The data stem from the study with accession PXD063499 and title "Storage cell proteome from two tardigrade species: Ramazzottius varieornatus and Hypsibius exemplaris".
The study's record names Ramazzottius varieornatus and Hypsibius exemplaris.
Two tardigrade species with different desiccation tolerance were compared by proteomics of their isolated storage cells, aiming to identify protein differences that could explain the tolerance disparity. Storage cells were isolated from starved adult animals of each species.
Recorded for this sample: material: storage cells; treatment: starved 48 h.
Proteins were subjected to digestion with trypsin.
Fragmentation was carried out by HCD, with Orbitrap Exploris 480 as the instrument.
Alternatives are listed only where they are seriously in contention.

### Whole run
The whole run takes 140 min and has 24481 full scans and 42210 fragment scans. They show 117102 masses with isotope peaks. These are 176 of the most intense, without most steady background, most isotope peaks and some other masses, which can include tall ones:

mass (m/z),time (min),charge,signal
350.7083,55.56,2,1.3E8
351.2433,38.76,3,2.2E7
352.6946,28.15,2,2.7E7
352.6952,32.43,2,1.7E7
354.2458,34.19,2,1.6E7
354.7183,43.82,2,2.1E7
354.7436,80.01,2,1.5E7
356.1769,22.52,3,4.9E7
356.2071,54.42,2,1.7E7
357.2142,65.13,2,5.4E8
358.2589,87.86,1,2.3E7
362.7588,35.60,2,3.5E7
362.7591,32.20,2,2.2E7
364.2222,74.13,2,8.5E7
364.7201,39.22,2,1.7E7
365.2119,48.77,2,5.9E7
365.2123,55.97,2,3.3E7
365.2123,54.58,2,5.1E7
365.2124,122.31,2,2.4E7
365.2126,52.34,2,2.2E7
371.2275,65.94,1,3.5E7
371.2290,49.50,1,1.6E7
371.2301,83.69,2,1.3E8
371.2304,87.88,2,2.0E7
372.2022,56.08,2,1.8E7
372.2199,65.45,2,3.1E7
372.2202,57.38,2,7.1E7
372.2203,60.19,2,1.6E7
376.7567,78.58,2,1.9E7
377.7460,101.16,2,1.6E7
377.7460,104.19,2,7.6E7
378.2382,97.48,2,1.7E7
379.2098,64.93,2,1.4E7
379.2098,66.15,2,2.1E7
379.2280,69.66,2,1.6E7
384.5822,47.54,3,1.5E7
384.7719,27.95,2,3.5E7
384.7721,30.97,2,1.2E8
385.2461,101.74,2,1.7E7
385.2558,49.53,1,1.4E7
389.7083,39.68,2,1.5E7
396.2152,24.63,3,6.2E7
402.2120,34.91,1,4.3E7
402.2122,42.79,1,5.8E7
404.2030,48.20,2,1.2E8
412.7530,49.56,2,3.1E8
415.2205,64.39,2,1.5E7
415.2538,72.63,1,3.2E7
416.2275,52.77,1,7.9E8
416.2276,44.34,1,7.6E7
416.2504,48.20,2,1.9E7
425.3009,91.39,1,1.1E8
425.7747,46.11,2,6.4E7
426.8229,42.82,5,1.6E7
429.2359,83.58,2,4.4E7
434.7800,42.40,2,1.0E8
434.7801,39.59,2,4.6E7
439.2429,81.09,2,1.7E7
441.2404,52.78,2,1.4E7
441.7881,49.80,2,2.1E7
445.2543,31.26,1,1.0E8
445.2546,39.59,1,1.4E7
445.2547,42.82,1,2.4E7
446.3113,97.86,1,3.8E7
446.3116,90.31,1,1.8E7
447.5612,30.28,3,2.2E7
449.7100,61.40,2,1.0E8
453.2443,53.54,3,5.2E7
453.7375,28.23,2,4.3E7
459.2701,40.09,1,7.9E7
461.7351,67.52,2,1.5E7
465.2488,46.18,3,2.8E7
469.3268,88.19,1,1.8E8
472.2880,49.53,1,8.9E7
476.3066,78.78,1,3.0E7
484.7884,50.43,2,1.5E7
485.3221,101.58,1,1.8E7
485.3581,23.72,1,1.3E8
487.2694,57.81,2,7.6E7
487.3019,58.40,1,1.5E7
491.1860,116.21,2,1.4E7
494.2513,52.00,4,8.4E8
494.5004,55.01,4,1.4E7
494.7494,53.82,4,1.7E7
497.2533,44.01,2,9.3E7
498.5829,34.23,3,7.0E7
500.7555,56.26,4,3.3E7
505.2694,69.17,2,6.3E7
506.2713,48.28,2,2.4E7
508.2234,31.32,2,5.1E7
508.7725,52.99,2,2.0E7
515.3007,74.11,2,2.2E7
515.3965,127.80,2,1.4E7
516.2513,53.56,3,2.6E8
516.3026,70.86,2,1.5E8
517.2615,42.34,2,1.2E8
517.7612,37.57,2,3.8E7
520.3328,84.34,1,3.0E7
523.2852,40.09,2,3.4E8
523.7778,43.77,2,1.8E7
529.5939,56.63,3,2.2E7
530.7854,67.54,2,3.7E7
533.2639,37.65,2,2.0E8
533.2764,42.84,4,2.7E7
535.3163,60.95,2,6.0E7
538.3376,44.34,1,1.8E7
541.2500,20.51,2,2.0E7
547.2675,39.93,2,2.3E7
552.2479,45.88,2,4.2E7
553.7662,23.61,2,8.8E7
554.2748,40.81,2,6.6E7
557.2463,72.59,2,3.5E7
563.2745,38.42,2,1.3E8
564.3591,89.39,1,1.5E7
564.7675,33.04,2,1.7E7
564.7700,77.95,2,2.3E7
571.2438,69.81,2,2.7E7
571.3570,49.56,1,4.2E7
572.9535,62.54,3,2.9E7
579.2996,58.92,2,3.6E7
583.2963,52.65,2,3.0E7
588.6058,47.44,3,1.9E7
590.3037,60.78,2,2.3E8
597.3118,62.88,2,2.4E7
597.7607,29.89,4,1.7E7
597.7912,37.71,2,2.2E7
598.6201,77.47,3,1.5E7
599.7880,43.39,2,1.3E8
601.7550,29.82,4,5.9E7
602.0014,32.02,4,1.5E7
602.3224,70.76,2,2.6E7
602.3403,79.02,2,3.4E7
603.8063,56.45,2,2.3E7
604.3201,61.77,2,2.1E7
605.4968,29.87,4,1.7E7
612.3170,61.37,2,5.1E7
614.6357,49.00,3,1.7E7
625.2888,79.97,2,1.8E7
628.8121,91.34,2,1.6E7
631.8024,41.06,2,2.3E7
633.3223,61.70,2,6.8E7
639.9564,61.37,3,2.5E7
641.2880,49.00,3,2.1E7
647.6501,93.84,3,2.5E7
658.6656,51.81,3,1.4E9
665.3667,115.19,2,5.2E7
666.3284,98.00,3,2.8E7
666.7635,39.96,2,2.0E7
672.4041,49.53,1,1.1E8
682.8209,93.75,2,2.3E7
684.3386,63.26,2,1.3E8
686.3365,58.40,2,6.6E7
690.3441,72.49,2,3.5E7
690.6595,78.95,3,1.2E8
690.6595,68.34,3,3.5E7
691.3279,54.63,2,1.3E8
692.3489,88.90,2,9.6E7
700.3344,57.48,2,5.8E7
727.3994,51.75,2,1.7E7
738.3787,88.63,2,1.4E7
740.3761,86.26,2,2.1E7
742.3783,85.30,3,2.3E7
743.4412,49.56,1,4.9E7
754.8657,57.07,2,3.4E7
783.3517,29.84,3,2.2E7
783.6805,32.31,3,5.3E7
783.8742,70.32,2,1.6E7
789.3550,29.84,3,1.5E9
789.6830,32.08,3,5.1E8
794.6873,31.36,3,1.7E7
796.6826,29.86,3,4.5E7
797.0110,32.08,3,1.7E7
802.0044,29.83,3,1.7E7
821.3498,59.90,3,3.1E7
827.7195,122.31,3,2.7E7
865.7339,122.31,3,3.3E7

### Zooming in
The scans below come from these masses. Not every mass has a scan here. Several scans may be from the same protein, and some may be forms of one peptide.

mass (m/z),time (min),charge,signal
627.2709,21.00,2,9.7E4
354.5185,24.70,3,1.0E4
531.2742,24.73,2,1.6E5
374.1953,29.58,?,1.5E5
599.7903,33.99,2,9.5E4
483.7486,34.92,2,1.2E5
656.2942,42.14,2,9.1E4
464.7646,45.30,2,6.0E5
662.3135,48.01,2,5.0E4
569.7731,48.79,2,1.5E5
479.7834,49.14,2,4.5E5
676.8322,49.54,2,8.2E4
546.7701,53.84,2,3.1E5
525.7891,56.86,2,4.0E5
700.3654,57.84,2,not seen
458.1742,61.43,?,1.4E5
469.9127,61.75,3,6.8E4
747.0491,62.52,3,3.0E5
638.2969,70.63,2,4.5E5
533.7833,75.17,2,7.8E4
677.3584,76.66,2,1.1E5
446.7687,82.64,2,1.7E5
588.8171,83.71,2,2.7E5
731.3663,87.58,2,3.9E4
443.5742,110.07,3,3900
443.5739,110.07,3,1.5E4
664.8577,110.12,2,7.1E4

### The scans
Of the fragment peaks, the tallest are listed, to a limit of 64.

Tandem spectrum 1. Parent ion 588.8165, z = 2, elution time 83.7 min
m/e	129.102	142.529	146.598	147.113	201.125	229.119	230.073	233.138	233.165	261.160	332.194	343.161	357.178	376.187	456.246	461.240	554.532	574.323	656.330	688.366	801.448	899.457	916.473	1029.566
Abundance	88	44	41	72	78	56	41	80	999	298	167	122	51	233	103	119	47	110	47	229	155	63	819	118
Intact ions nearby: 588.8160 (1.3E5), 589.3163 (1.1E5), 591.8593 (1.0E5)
Fragment annotation:
y1: 147.113
y3: 332.194
y4: 461.240
y5: 574.323
y6: 688.366
y7: 801.448
y9: 1029.566
b2: 261.160
b3: 376.187
b8: 916.473
y1-H2O: 129.102
b8-NH3: 899.457
a2: 233.165
int LD-CO: 201.125
int LD: 229.119
int DIN: 343.161
int NLE: 357.178
int LDIN: 456.246
Likeliest peptide: FLDINLEANK (99%)

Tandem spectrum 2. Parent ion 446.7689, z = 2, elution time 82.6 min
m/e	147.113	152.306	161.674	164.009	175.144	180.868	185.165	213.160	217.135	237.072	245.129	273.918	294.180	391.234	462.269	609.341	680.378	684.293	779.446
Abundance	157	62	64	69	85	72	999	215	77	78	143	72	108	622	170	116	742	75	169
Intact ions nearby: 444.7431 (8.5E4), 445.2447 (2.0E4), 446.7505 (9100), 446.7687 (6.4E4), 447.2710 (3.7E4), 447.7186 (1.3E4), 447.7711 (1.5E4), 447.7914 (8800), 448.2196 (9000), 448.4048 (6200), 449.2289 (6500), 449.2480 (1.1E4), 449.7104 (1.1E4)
Fragment annotation:
y1: 147.113
y2: 294.180
y3: 391.234
y4: 462.269
y5: 609.341
y6: 680.378
y7: 779.446
b2: 213.160
a2: 185.165
int PF-CO: 217.135
int PF: 245.129
Likeliest peptide: LVAFAPFK (99%)

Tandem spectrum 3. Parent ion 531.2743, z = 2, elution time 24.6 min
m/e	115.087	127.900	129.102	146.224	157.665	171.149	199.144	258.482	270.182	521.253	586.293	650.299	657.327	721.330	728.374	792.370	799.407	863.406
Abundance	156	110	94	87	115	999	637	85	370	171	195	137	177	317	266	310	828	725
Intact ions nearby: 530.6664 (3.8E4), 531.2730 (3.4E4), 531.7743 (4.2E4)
Fragment annotation:
y4: 521.253
y5: 650.299
y6: 721.330
y7: 792.370
y8: 863.406
b2: 199.144
b3: 270.182
y5-CH4SO: 586.293
y7-CH4SO: 728.374
y8-CH4SO: 799.407
a2: 171.149
Likeliest peptide: VVAAAEAQM(ox)R (99%)

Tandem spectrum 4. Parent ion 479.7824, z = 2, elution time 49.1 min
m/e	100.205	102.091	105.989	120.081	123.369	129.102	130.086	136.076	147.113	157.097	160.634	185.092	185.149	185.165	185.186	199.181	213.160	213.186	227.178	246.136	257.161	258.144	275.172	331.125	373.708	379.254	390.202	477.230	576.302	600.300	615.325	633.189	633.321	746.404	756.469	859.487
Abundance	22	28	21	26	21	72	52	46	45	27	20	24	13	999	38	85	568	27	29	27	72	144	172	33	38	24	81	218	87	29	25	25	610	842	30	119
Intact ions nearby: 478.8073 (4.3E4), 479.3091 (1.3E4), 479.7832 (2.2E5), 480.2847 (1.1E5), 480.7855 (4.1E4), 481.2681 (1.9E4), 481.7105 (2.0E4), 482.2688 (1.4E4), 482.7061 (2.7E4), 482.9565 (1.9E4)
Fragment annotation:
y1: 147.113
y2: 275.172
y3: 390.202
y4: 477.230
y5: 576.302
y6: 633.321
y7: 746.404
y7(2+): 373.708
y8: 859.487
b2: 213.160
y1-H2O: 129.102
y1-NH3: 130.086
y2-H2O: 257.161
y2-NH3: 258.144
a2: 185.165
int GV: 157.097
int LL-CO: 199.181
int LL: 227.178
int SDQ: 331.125
Likeliest peptide: VLLGVSDQK (99%)

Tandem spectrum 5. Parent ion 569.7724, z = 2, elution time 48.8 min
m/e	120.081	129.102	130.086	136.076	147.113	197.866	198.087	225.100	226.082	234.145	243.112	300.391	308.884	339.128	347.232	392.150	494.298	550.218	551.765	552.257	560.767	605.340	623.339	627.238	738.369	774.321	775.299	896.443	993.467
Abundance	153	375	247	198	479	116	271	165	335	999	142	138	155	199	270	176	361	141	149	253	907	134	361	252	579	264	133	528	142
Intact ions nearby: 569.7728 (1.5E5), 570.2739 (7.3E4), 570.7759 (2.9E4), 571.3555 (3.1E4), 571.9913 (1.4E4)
Fragment annotation:
y1: 147.113
y2: 234.145
y3: 347.232
y4: 494.298
y5: 623.339
y6: 738.369
y8: 896.443
b2: 243.112
y1-H2O: 129.102
y1-NH3: 130.086
y5-H2O: 605.340
y9-NH3: 993.467
b2-H2O: 225.100
b2-NH3: 226.082
b6-H2O: 627.238
b7-NH3: 775.299
prec-H2O(2+): 560.767
F immonium: 120.081
Likeliest peptide: QNGTDEFLSK (99%)

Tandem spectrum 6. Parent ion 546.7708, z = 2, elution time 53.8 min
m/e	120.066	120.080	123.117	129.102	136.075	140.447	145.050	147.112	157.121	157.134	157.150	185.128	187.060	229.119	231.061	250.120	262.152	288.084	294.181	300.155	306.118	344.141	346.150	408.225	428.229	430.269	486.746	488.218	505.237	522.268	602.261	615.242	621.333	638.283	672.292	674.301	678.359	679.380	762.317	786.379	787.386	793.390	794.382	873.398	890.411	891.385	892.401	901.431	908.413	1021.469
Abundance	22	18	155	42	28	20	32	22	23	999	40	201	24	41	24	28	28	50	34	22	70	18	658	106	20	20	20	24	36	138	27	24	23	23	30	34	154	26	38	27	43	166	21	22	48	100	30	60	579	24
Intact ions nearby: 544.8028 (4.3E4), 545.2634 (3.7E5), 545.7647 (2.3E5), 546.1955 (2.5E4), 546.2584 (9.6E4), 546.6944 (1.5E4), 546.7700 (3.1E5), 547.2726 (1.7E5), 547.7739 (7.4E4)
Fragment annotation:
y1: 147.112
y2: 294.181
y3: 408.225
y4: 522.268
y5: 621.333
y6: 678.359
y7: 793.390
y8: 908.413
b2: 185.128
b3: 300.155
y1-H2O: 129.102
y4-NH3: 505.237
y8-H2O: 890.411
y8-NH3: 891.385
a2: 157.134
int ID: 229.119
int DD: 231.061
int DDG: 288.084
F immonium: 120.080
Likeliest peptide: AIDDGVNNFK (99%)

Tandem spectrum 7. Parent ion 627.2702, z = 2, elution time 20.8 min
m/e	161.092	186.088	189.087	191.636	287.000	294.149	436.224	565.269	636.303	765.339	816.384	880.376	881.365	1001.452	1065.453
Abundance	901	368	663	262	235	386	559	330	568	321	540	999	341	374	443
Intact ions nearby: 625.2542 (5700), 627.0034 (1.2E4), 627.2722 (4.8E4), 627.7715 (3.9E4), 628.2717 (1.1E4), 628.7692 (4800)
Fragment annotation:
y2: 294.149
y4: 436.224
y5: 565.269
y6: 636.303
y7: 765.339
y8: 880.376
y10: 1065.453
b2: 189.087
y10-CH4SO: 1001.452
a2: 161.092
int GQ: 186.088
Likeliest peptide: TSGQDEAEAAM(ox)K (99%)

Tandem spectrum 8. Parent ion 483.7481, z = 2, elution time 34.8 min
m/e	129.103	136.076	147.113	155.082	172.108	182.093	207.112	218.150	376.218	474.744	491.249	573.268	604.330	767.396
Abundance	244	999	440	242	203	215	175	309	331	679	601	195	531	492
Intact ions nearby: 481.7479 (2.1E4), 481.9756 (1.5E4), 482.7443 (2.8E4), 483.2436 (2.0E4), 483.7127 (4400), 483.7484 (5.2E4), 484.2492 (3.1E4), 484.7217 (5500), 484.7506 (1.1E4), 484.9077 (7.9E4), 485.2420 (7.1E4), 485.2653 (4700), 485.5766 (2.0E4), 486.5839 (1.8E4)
Fragment annotation:
y1: 147.113
y2: 218.150
y4: 376.218
y5: 491.249
y6: 604.330
y7: 767.396
y1-H2O: 129.103
b2-H2O: 182.093
b5-H2O: 573.268
a2: 172.108
prec-H2O(2+): 474.744
Y immonium: 136.076
Likeliest peptide: QAYLDSAAK (99%)

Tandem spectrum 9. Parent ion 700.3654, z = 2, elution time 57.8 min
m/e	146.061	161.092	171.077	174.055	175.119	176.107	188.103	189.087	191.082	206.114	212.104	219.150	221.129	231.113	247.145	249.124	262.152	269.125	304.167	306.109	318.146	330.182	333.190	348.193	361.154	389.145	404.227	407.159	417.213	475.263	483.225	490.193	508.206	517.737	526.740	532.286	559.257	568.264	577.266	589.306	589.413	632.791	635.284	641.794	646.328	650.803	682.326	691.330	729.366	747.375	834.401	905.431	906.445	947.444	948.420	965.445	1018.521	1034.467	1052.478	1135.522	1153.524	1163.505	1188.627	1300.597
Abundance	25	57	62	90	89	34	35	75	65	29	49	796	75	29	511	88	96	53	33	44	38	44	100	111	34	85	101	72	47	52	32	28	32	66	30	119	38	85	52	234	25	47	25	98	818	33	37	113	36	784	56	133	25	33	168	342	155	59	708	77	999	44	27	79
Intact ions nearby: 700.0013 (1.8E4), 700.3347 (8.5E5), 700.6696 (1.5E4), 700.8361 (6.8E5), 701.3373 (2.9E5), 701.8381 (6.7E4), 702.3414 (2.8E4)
Fragment annotation:
y1: 175.119
y7: 747.375
y8: 834.401
y9: 905.431
y10: 1018.521
y12: 1188.627
b2: 212.104
b3: 269.125
y3-NH3: 330.182
y7-H2O: 729.366
Likeliest peptide: NPGIIASGVDETAR (65%)

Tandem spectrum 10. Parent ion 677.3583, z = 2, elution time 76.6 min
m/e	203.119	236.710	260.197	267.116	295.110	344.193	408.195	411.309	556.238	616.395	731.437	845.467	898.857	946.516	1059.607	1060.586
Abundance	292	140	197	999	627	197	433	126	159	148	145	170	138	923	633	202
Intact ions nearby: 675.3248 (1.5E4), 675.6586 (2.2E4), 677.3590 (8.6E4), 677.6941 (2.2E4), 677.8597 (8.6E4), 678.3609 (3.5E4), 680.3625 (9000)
Fragment annotation:
y2: 260.197
y6: 616.395
y7: 731.437
y8: 845.467
y9: 946.516
y10: 1059.607
b2: 295.110
b3: 408.195
a2: 267.116
Likeliest peptide: M(ox)FITNDAATIIK (99%)

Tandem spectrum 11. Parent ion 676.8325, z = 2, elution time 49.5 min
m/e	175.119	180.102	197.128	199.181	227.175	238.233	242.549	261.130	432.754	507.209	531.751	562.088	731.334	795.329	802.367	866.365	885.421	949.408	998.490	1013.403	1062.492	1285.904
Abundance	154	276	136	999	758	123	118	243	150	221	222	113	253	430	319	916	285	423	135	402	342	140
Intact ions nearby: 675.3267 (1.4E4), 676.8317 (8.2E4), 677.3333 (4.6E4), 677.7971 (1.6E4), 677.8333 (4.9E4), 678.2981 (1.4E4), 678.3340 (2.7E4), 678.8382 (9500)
Fragment annotation:
y1: 175.119
y6: 795.329
y7: 866.365
y8: 1013.403
y8(2+): 507.209
b2: 227.175
y6-CH4SO: 731.334
y7-CH4SO: 802.367
y8-CH4SO: 949.408
y9-CH4SO: 1062.492
a2: 199.181
Likeliest peptide: LIIM(ox)ASEM(ox)QER (90%)

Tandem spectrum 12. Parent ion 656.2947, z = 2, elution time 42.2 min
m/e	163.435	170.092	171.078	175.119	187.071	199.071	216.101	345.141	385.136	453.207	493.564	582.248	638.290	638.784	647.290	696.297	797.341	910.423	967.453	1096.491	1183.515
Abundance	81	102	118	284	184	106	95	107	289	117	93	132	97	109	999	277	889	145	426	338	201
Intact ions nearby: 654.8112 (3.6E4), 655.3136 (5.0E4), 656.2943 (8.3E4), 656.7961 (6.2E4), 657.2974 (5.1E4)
Fragment annotation:
y1: 175.119
y3: 453.207
y4: 582.248
y5: 696.297
y6: 797.341
y7: 910.423
y8: 967.453
y9: 1096.491
y10: 1183.515
b2: 216.101
b3: 345.141
b2-NH3: 199.071
b4-NH3: 385.136
prec-H2O(2+): 647.290
int EG: 187.071
Likeliest peptide: QSEGLTNEYDR (99%)

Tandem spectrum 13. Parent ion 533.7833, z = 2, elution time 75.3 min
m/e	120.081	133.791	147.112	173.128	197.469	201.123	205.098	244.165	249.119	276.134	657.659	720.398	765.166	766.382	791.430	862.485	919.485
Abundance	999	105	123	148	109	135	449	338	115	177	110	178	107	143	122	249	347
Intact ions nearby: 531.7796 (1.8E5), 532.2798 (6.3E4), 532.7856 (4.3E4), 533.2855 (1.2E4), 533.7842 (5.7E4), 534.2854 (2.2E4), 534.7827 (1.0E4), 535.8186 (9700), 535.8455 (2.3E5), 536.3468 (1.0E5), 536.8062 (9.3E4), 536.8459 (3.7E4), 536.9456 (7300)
Fragment annotation:
y1: 147.112
y2: 244.165
y6: 720.398
y7: 791.430
y9: 919.485
b2: 205.098
b3: 276.134
F immonium: 120.081
Likeliest peptide: FGAALDTFPK (95%)

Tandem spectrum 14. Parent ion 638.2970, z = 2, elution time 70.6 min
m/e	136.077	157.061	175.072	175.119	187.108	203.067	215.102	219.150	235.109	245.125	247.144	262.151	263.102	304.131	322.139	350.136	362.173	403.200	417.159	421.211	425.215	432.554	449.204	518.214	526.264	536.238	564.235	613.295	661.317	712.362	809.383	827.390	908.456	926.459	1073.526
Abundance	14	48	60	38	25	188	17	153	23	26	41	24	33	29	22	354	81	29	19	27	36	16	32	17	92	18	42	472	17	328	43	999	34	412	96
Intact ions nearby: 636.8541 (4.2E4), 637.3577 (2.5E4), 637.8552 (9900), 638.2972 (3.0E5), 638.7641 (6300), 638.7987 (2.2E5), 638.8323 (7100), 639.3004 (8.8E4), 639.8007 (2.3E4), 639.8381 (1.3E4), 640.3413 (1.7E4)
Fragment annotation:
y1: 175.119
y2: 262.151
y3: 425.215
y4: 526.264
y5: 613.295
y6: 712.362
y7: 827.390
y8: 926.459
y9: 1073.526
b2: 203.067
b3: 350.136
b4: 449.204
b5: 564.235
y2-NH3: 245.125
y7-H2O: 809.383
y8-H2O: 908.456
a2: 175.072
a3: 322.139
a4: 421.211
a5: 536.238
int VS: 187.108
int VD: 215.102
int FV-CO: 219.150
int DF-CO: 235.109
int FV: 247.144
int DF: 263.102
int DFV: 362.173
Y immonium: 136.077
Likeliest peptide: SDFVDVSTYSR (99%)

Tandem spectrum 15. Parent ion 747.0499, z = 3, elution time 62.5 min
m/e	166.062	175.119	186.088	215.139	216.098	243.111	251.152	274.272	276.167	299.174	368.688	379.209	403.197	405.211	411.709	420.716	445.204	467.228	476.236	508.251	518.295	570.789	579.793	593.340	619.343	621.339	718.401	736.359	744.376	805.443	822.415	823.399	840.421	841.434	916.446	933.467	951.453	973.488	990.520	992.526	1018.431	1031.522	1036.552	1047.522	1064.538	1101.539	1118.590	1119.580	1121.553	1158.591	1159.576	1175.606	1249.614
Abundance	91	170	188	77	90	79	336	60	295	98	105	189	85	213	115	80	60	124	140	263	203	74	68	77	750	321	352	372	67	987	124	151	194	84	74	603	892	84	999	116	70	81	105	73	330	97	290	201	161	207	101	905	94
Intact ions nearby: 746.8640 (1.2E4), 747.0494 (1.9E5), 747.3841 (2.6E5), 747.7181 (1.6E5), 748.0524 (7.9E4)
Fragment annotation:
y1: 175.119
y2: 276.167
y3: 405.211
y4: 518.295
y5: 619.343
y6: 718.401
y7: 805.443
y9: 990.520
y10: 1118.590
y11: 1175.606
b2: 251.152
b3: 379.209
b4: 508.251
b5: 621.339
b6: 736.359
b6(2+): 368.688
b7: 823.399
b8: 951.453
b8(2+): 476.236
b9: 1064.538
b10: 1121.553
b11: 1249.614
y9-NH3: 973.488
y10-NH3: 1101.539
y11-NH3: 1158.591
y11-NH3(2+): 579.793
b7-H2O(2+): 403.197
b8-H2O(2+): 467.228
b9-NH3: 1047.522
a5: 593.340
int GQ: 186.088
int TL: 215.139
int SQ: 216.098
int GQG: 243.111
int QIG: 299.174
Likeliest peptide: IHQELDSQIGQGQSVTLETR (99%)

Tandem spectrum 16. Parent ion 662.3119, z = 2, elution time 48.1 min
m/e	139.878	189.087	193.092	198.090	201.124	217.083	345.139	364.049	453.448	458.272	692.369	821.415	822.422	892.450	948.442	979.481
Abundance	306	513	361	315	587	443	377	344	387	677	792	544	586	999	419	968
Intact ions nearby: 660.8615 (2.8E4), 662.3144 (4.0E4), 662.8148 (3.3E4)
Fragment annotation:
y4: 458.272
y6: 692.369
y7: 821.415
y8: 892.450
y9: 979.481
b2: 217.083
b3: 345.139
a2: 189.087
Likeliest peptide: SEQSAESFPVSR (99%)

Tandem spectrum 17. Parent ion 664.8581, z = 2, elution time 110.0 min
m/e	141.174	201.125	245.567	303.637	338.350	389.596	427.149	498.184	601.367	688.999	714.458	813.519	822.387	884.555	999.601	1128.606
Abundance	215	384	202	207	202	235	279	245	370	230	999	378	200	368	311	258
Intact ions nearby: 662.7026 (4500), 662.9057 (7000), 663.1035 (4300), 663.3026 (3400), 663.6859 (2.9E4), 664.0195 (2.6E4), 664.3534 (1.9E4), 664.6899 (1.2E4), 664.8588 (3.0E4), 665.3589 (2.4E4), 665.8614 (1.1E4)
Fragment annotation:
y5: 601.367
y6: 714.458
y7: 813.519
y8: 884.555
y9: 999.601
y10: 1128.606
b4-H2O: 427.149
b5-H2O: 498.184
Likeliest peptide: EAEDAVIAELLR (99%)

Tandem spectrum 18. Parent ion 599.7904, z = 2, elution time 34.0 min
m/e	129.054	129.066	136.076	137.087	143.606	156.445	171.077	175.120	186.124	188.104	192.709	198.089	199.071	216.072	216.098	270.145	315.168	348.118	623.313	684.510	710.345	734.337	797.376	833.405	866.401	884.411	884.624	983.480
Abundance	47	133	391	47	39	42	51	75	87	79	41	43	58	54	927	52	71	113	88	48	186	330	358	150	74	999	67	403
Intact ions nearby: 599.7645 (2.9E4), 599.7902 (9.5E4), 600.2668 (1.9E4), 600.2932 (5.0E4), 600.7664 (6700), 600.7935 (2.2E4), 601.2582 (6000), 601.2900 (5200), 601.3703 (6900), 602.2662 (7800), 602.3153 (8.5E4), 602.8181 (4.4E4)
Fragment annotation:
y1: 175.120
y5: 623.313
y6: 710.345
y7: 797.376
y8: 884.411
y9: 983.480
b2: 216.098
b3: 315.168
y8-H2O: 866.401
b2-H2O: 198.089
b2-NH3: 199.071
a2: 188.104
Y immonium: 136.076
Likeliest peptide: TNVSSSGEYVR (99%)

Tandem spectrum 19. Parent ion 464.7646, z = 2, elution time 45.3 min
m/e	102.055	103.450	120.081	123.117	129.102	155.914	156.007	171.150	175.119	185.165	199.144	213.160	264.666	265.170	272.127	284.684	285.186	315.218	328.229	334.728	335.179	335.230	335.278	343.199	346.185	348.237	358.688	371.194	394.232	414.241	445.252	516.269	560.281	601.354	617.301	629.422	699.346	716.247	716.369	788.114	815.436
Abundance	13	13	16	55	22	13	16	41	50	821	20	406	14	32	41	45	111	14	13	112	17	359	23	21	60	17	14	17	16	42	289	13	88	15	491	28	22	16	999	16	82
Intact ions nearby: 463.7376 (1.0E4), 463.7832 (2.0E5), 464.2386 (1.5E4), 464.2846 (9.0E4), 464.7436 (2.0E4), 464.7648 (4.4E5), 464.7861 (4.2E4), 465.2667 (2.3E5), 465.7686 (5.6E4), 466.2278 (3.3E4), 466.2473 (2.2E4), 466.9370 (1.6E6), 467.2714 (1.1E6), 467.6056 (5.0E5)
Fragment annotation:
y1: 175.119
y3: 346.185
y4: 445.252
y5: 560.281
y6: 617.301
y7: 716.369
y7(2+): 358.688
y8: 815.436
b2: 213.160
y5-NH3(2+): 272.127
y7-NH3: 699.346
a2: 185.165
int VV-CO: 171.150
int VV: 199.144
int VVGD: 371.194
Likeliest peptide: LVVGDVGNR (99%)

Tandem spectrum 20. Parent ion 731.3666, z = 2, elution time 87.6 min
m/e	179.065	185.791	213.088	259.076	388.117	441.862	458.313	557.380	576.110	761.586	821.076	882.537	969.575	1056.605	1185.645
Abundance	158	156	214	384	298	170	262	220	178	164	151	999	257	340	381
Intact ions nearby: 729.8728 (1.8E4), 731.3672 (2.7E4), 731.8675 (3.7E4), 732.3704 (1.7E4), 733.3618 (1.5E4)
Fragment annotation:
y4: 458.313
y5: 557.380
y8: 882.537
y9: 969.575
y10: 1056.605
y11: 1185.645
b2-CH4SO: 213.088
b2-H2O: 259.076
b3-H2O: 388.117
Likeliest peptide: EM(ox)ESSPDLVGILR (99%)

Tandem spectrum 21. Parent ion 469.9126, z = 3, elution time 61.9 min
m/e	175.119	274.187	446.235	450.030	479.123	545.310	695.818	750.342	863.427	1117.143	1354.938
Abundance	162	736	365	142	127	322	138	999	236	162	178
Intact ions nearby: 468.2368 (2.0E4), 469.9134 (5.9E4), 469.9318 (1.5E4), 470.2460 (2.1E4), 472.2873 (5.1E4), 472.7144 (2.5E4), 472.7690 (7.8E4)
Fragment annotation:
y1: 175.119
y2: 274.187
y4: 446.235
y5: 545.310
b6: 750.342
b7: 863.427
Likeliest peptide: LRDSYDIVGDVR (90%)

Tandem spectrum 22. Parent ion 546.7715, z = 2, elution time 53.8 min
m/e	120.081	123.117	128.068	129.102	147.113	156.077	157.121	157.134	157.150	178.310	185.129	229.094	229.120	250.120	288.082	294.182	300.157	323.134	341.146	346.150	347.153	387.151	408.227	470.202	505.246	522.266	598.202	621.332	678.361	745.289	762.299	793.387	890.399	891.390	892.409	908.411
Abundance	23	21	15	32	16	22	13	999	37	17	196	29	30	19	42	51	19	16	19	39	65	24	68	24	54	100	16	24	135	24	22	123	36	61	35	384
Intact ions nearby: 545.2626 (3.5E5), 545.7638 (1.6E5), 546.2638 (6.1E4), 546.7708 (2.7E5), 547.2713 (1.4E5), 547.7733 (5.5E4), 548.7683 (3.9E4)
Same precursor as scan 6 and at about the same time. Shared peaks include scan 6's y1, y2, y3, y4, y5, y6, y7 and y8.
Fragment annotation:
y1: 147.113
y2: 294.182
y3: 408.227
y4: 522.266
y5: 621.332
y6: 678.361
y7: 793.387
y8: 908.411
b2: 185.129
b3: 300.157
y1-H2O: 129.102
y4-NH3: 505.246
y8-H2O: 890.399
y8-NH3: 891.390
a2: 157.134
int NN: 229.094
int ID: 229.120
int DDG: 288.082
int DDGV: 387.151
F immonium: 120.081
Likeliest peptide: AIDDGVNNFK (99%)

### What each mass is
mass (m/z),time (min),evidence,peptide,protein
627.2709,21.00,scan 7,TSGQDEAEAAM(ox)K,Endoplasmic reticulum transmembrane protein (A0A1W0XA20)
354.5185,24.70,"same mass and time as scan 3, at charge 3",VVAAAEAQM(ox)R,"Alanine--glyoxylate aminotransferase 2, mitochondrial (A0A1W0WKL4)"
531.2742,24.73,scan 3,VVAAAEAQM(ox)R,"Alanine--glyoxylate aminotransferase 2, mitochondrial (A0A1W0WKL4)"
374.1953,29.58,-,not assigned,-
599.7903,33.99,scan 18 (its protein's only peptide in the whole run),TNVSSSGEYVR,Glutathionyl-hydroquinone reductase YqjG (A0A9X6NCV5) (rests on one peptide)
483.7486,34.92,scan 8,QAYLDSAAK,Nucleolar protein 56 (A0A1W0WS33)
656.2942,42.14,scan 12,QSEGLTNEYDR,Endoplasmic reticulum transmembrane protein (A0A1W0XA20)
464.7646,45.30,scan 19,LVVGDVGNR,Endoplasmic reticulum transmembrane protein (A0A1W0XA20)
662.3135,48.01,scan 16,SEQSAESFPVSR,Cytochrome P450 2J6 (A0A1W0WNG1)
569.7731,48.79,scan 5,QNGTDEFLSK,T-complex protein 1 subunit theta (A0A1W0XCP4)
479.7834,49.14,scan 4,VLLGVSDQK,Nucleolar protein 56 (A0A1W0WS33)
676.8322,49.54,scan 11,LIIM(ox)ASEM(ox)QER,T-complex protein 1 subunit theta (A0A1W0XCP4)
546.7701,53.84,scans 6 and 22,AIDDGVNNFK,T-complex protein 1 subunit theta (A0A1W0XCP4)
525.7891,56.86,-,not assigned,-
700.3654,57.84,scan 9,NPGIIASGVDETAR (uncertain),"Cytochrome P450 2J6 (A0A1W0WNG1), if the peptide is right"
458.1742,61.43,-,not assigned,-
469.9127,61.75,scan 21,LRDSYDIVGDVR,"Alanine--glyoxylate aminotransferase 2, mitochondrial (A0A1W0WKL4)"
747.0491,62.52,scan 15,IHQELDSQIGQGQSVTLETR,Cytochrome P450 2J6 (A0A1W0WNG1)
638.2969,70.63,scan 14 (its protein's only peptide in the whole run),SDFVDVSTYSR,Dolichyl-diphosphooligosaccharide-protein glycosyltransferase subunit TMEM258 (A0A1W0XEX7) (rests on one peptide)
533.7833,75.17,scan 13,FGAALDTFPK,T-complex protein 1 subunit theta (A0A1W0XCP4)
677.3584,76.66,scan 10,M(ox)FITNDAATIIK,T-complex protein 1 subunit theta (A0A1W0XCP4)
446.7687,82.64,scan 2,LVAFAPFK,Nucleolar protein 56 (A0A1W0WS33)
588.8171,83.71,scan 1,FLDINLEANK,UDP-glucuronosyltransferase (A0A1W0X5D1)
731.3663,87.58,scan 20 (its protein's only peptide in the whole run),EM(ox)ESSPDLVGILR,U5 small nuclear ribonucleoprotein 200 kDa helicase (A0A1W0W9Z6) (rests on one peptide)
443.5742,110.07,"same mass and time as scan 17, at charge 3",EAEDAVIAELLR,UDP-glucuronosyltransferase (A0A1W0X5D1)
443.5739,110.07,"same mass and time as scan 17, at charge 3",EAEDAVIAELLR,UDP-glucuronosyltransferase (A0A1W0X5D1)
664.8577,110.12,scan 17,EAEDAVIAELLR,UDP-glucuronosyltransferase (A0A1W0X5D1)

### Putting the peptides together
- Scans 1 and 17: 2 peptides of UDP-glucuronosyltransferase (BV898_03178, A0A1W0X5D1). These scans cover residues 204-213 and 236-247 of its 474 residues.
- Scans 2, 4 and 8: 3 peptides of Nucleolar protein 56 (BV898_07953, A0A1W0WS33). These scans cover residues 48-55, 93-101 and 435-443 of its 501 residues.
- Scans 3 and 21: 2 peptides of Alanine--glyoxylate aminotransferase 2, mitochondrial (BV898_10140, A0A1W0WKL4). These scans cover residues 112-121 and 411-422 of its 504 residues.
- Scans 5, 6, 10, 11, 13 and 22: 5 peptides of T-complex protein 1 subunit theta (BV898_00941, A0A1W0XCP4). These scans cover residues 63-74, 85-95, 172-181, 392-401 and 442-451 of its 546 residues.
- Scans 7, 12 and 19: 3 peptides of Endoplasmic reticulum transmembrane protein (BV898_01786, A0A1W0XA20). These scans cover residues 234-245, 275-285 and 299-307 of its 310 residues.
- Scans 15 and 16: 2 peptides of Cytochrome P450 2J6 (BV898_09227, A0A1W0WNG1). These scans cover residues 280-291 and 328-347 of its 493 residues. Scan 9 may belong here too.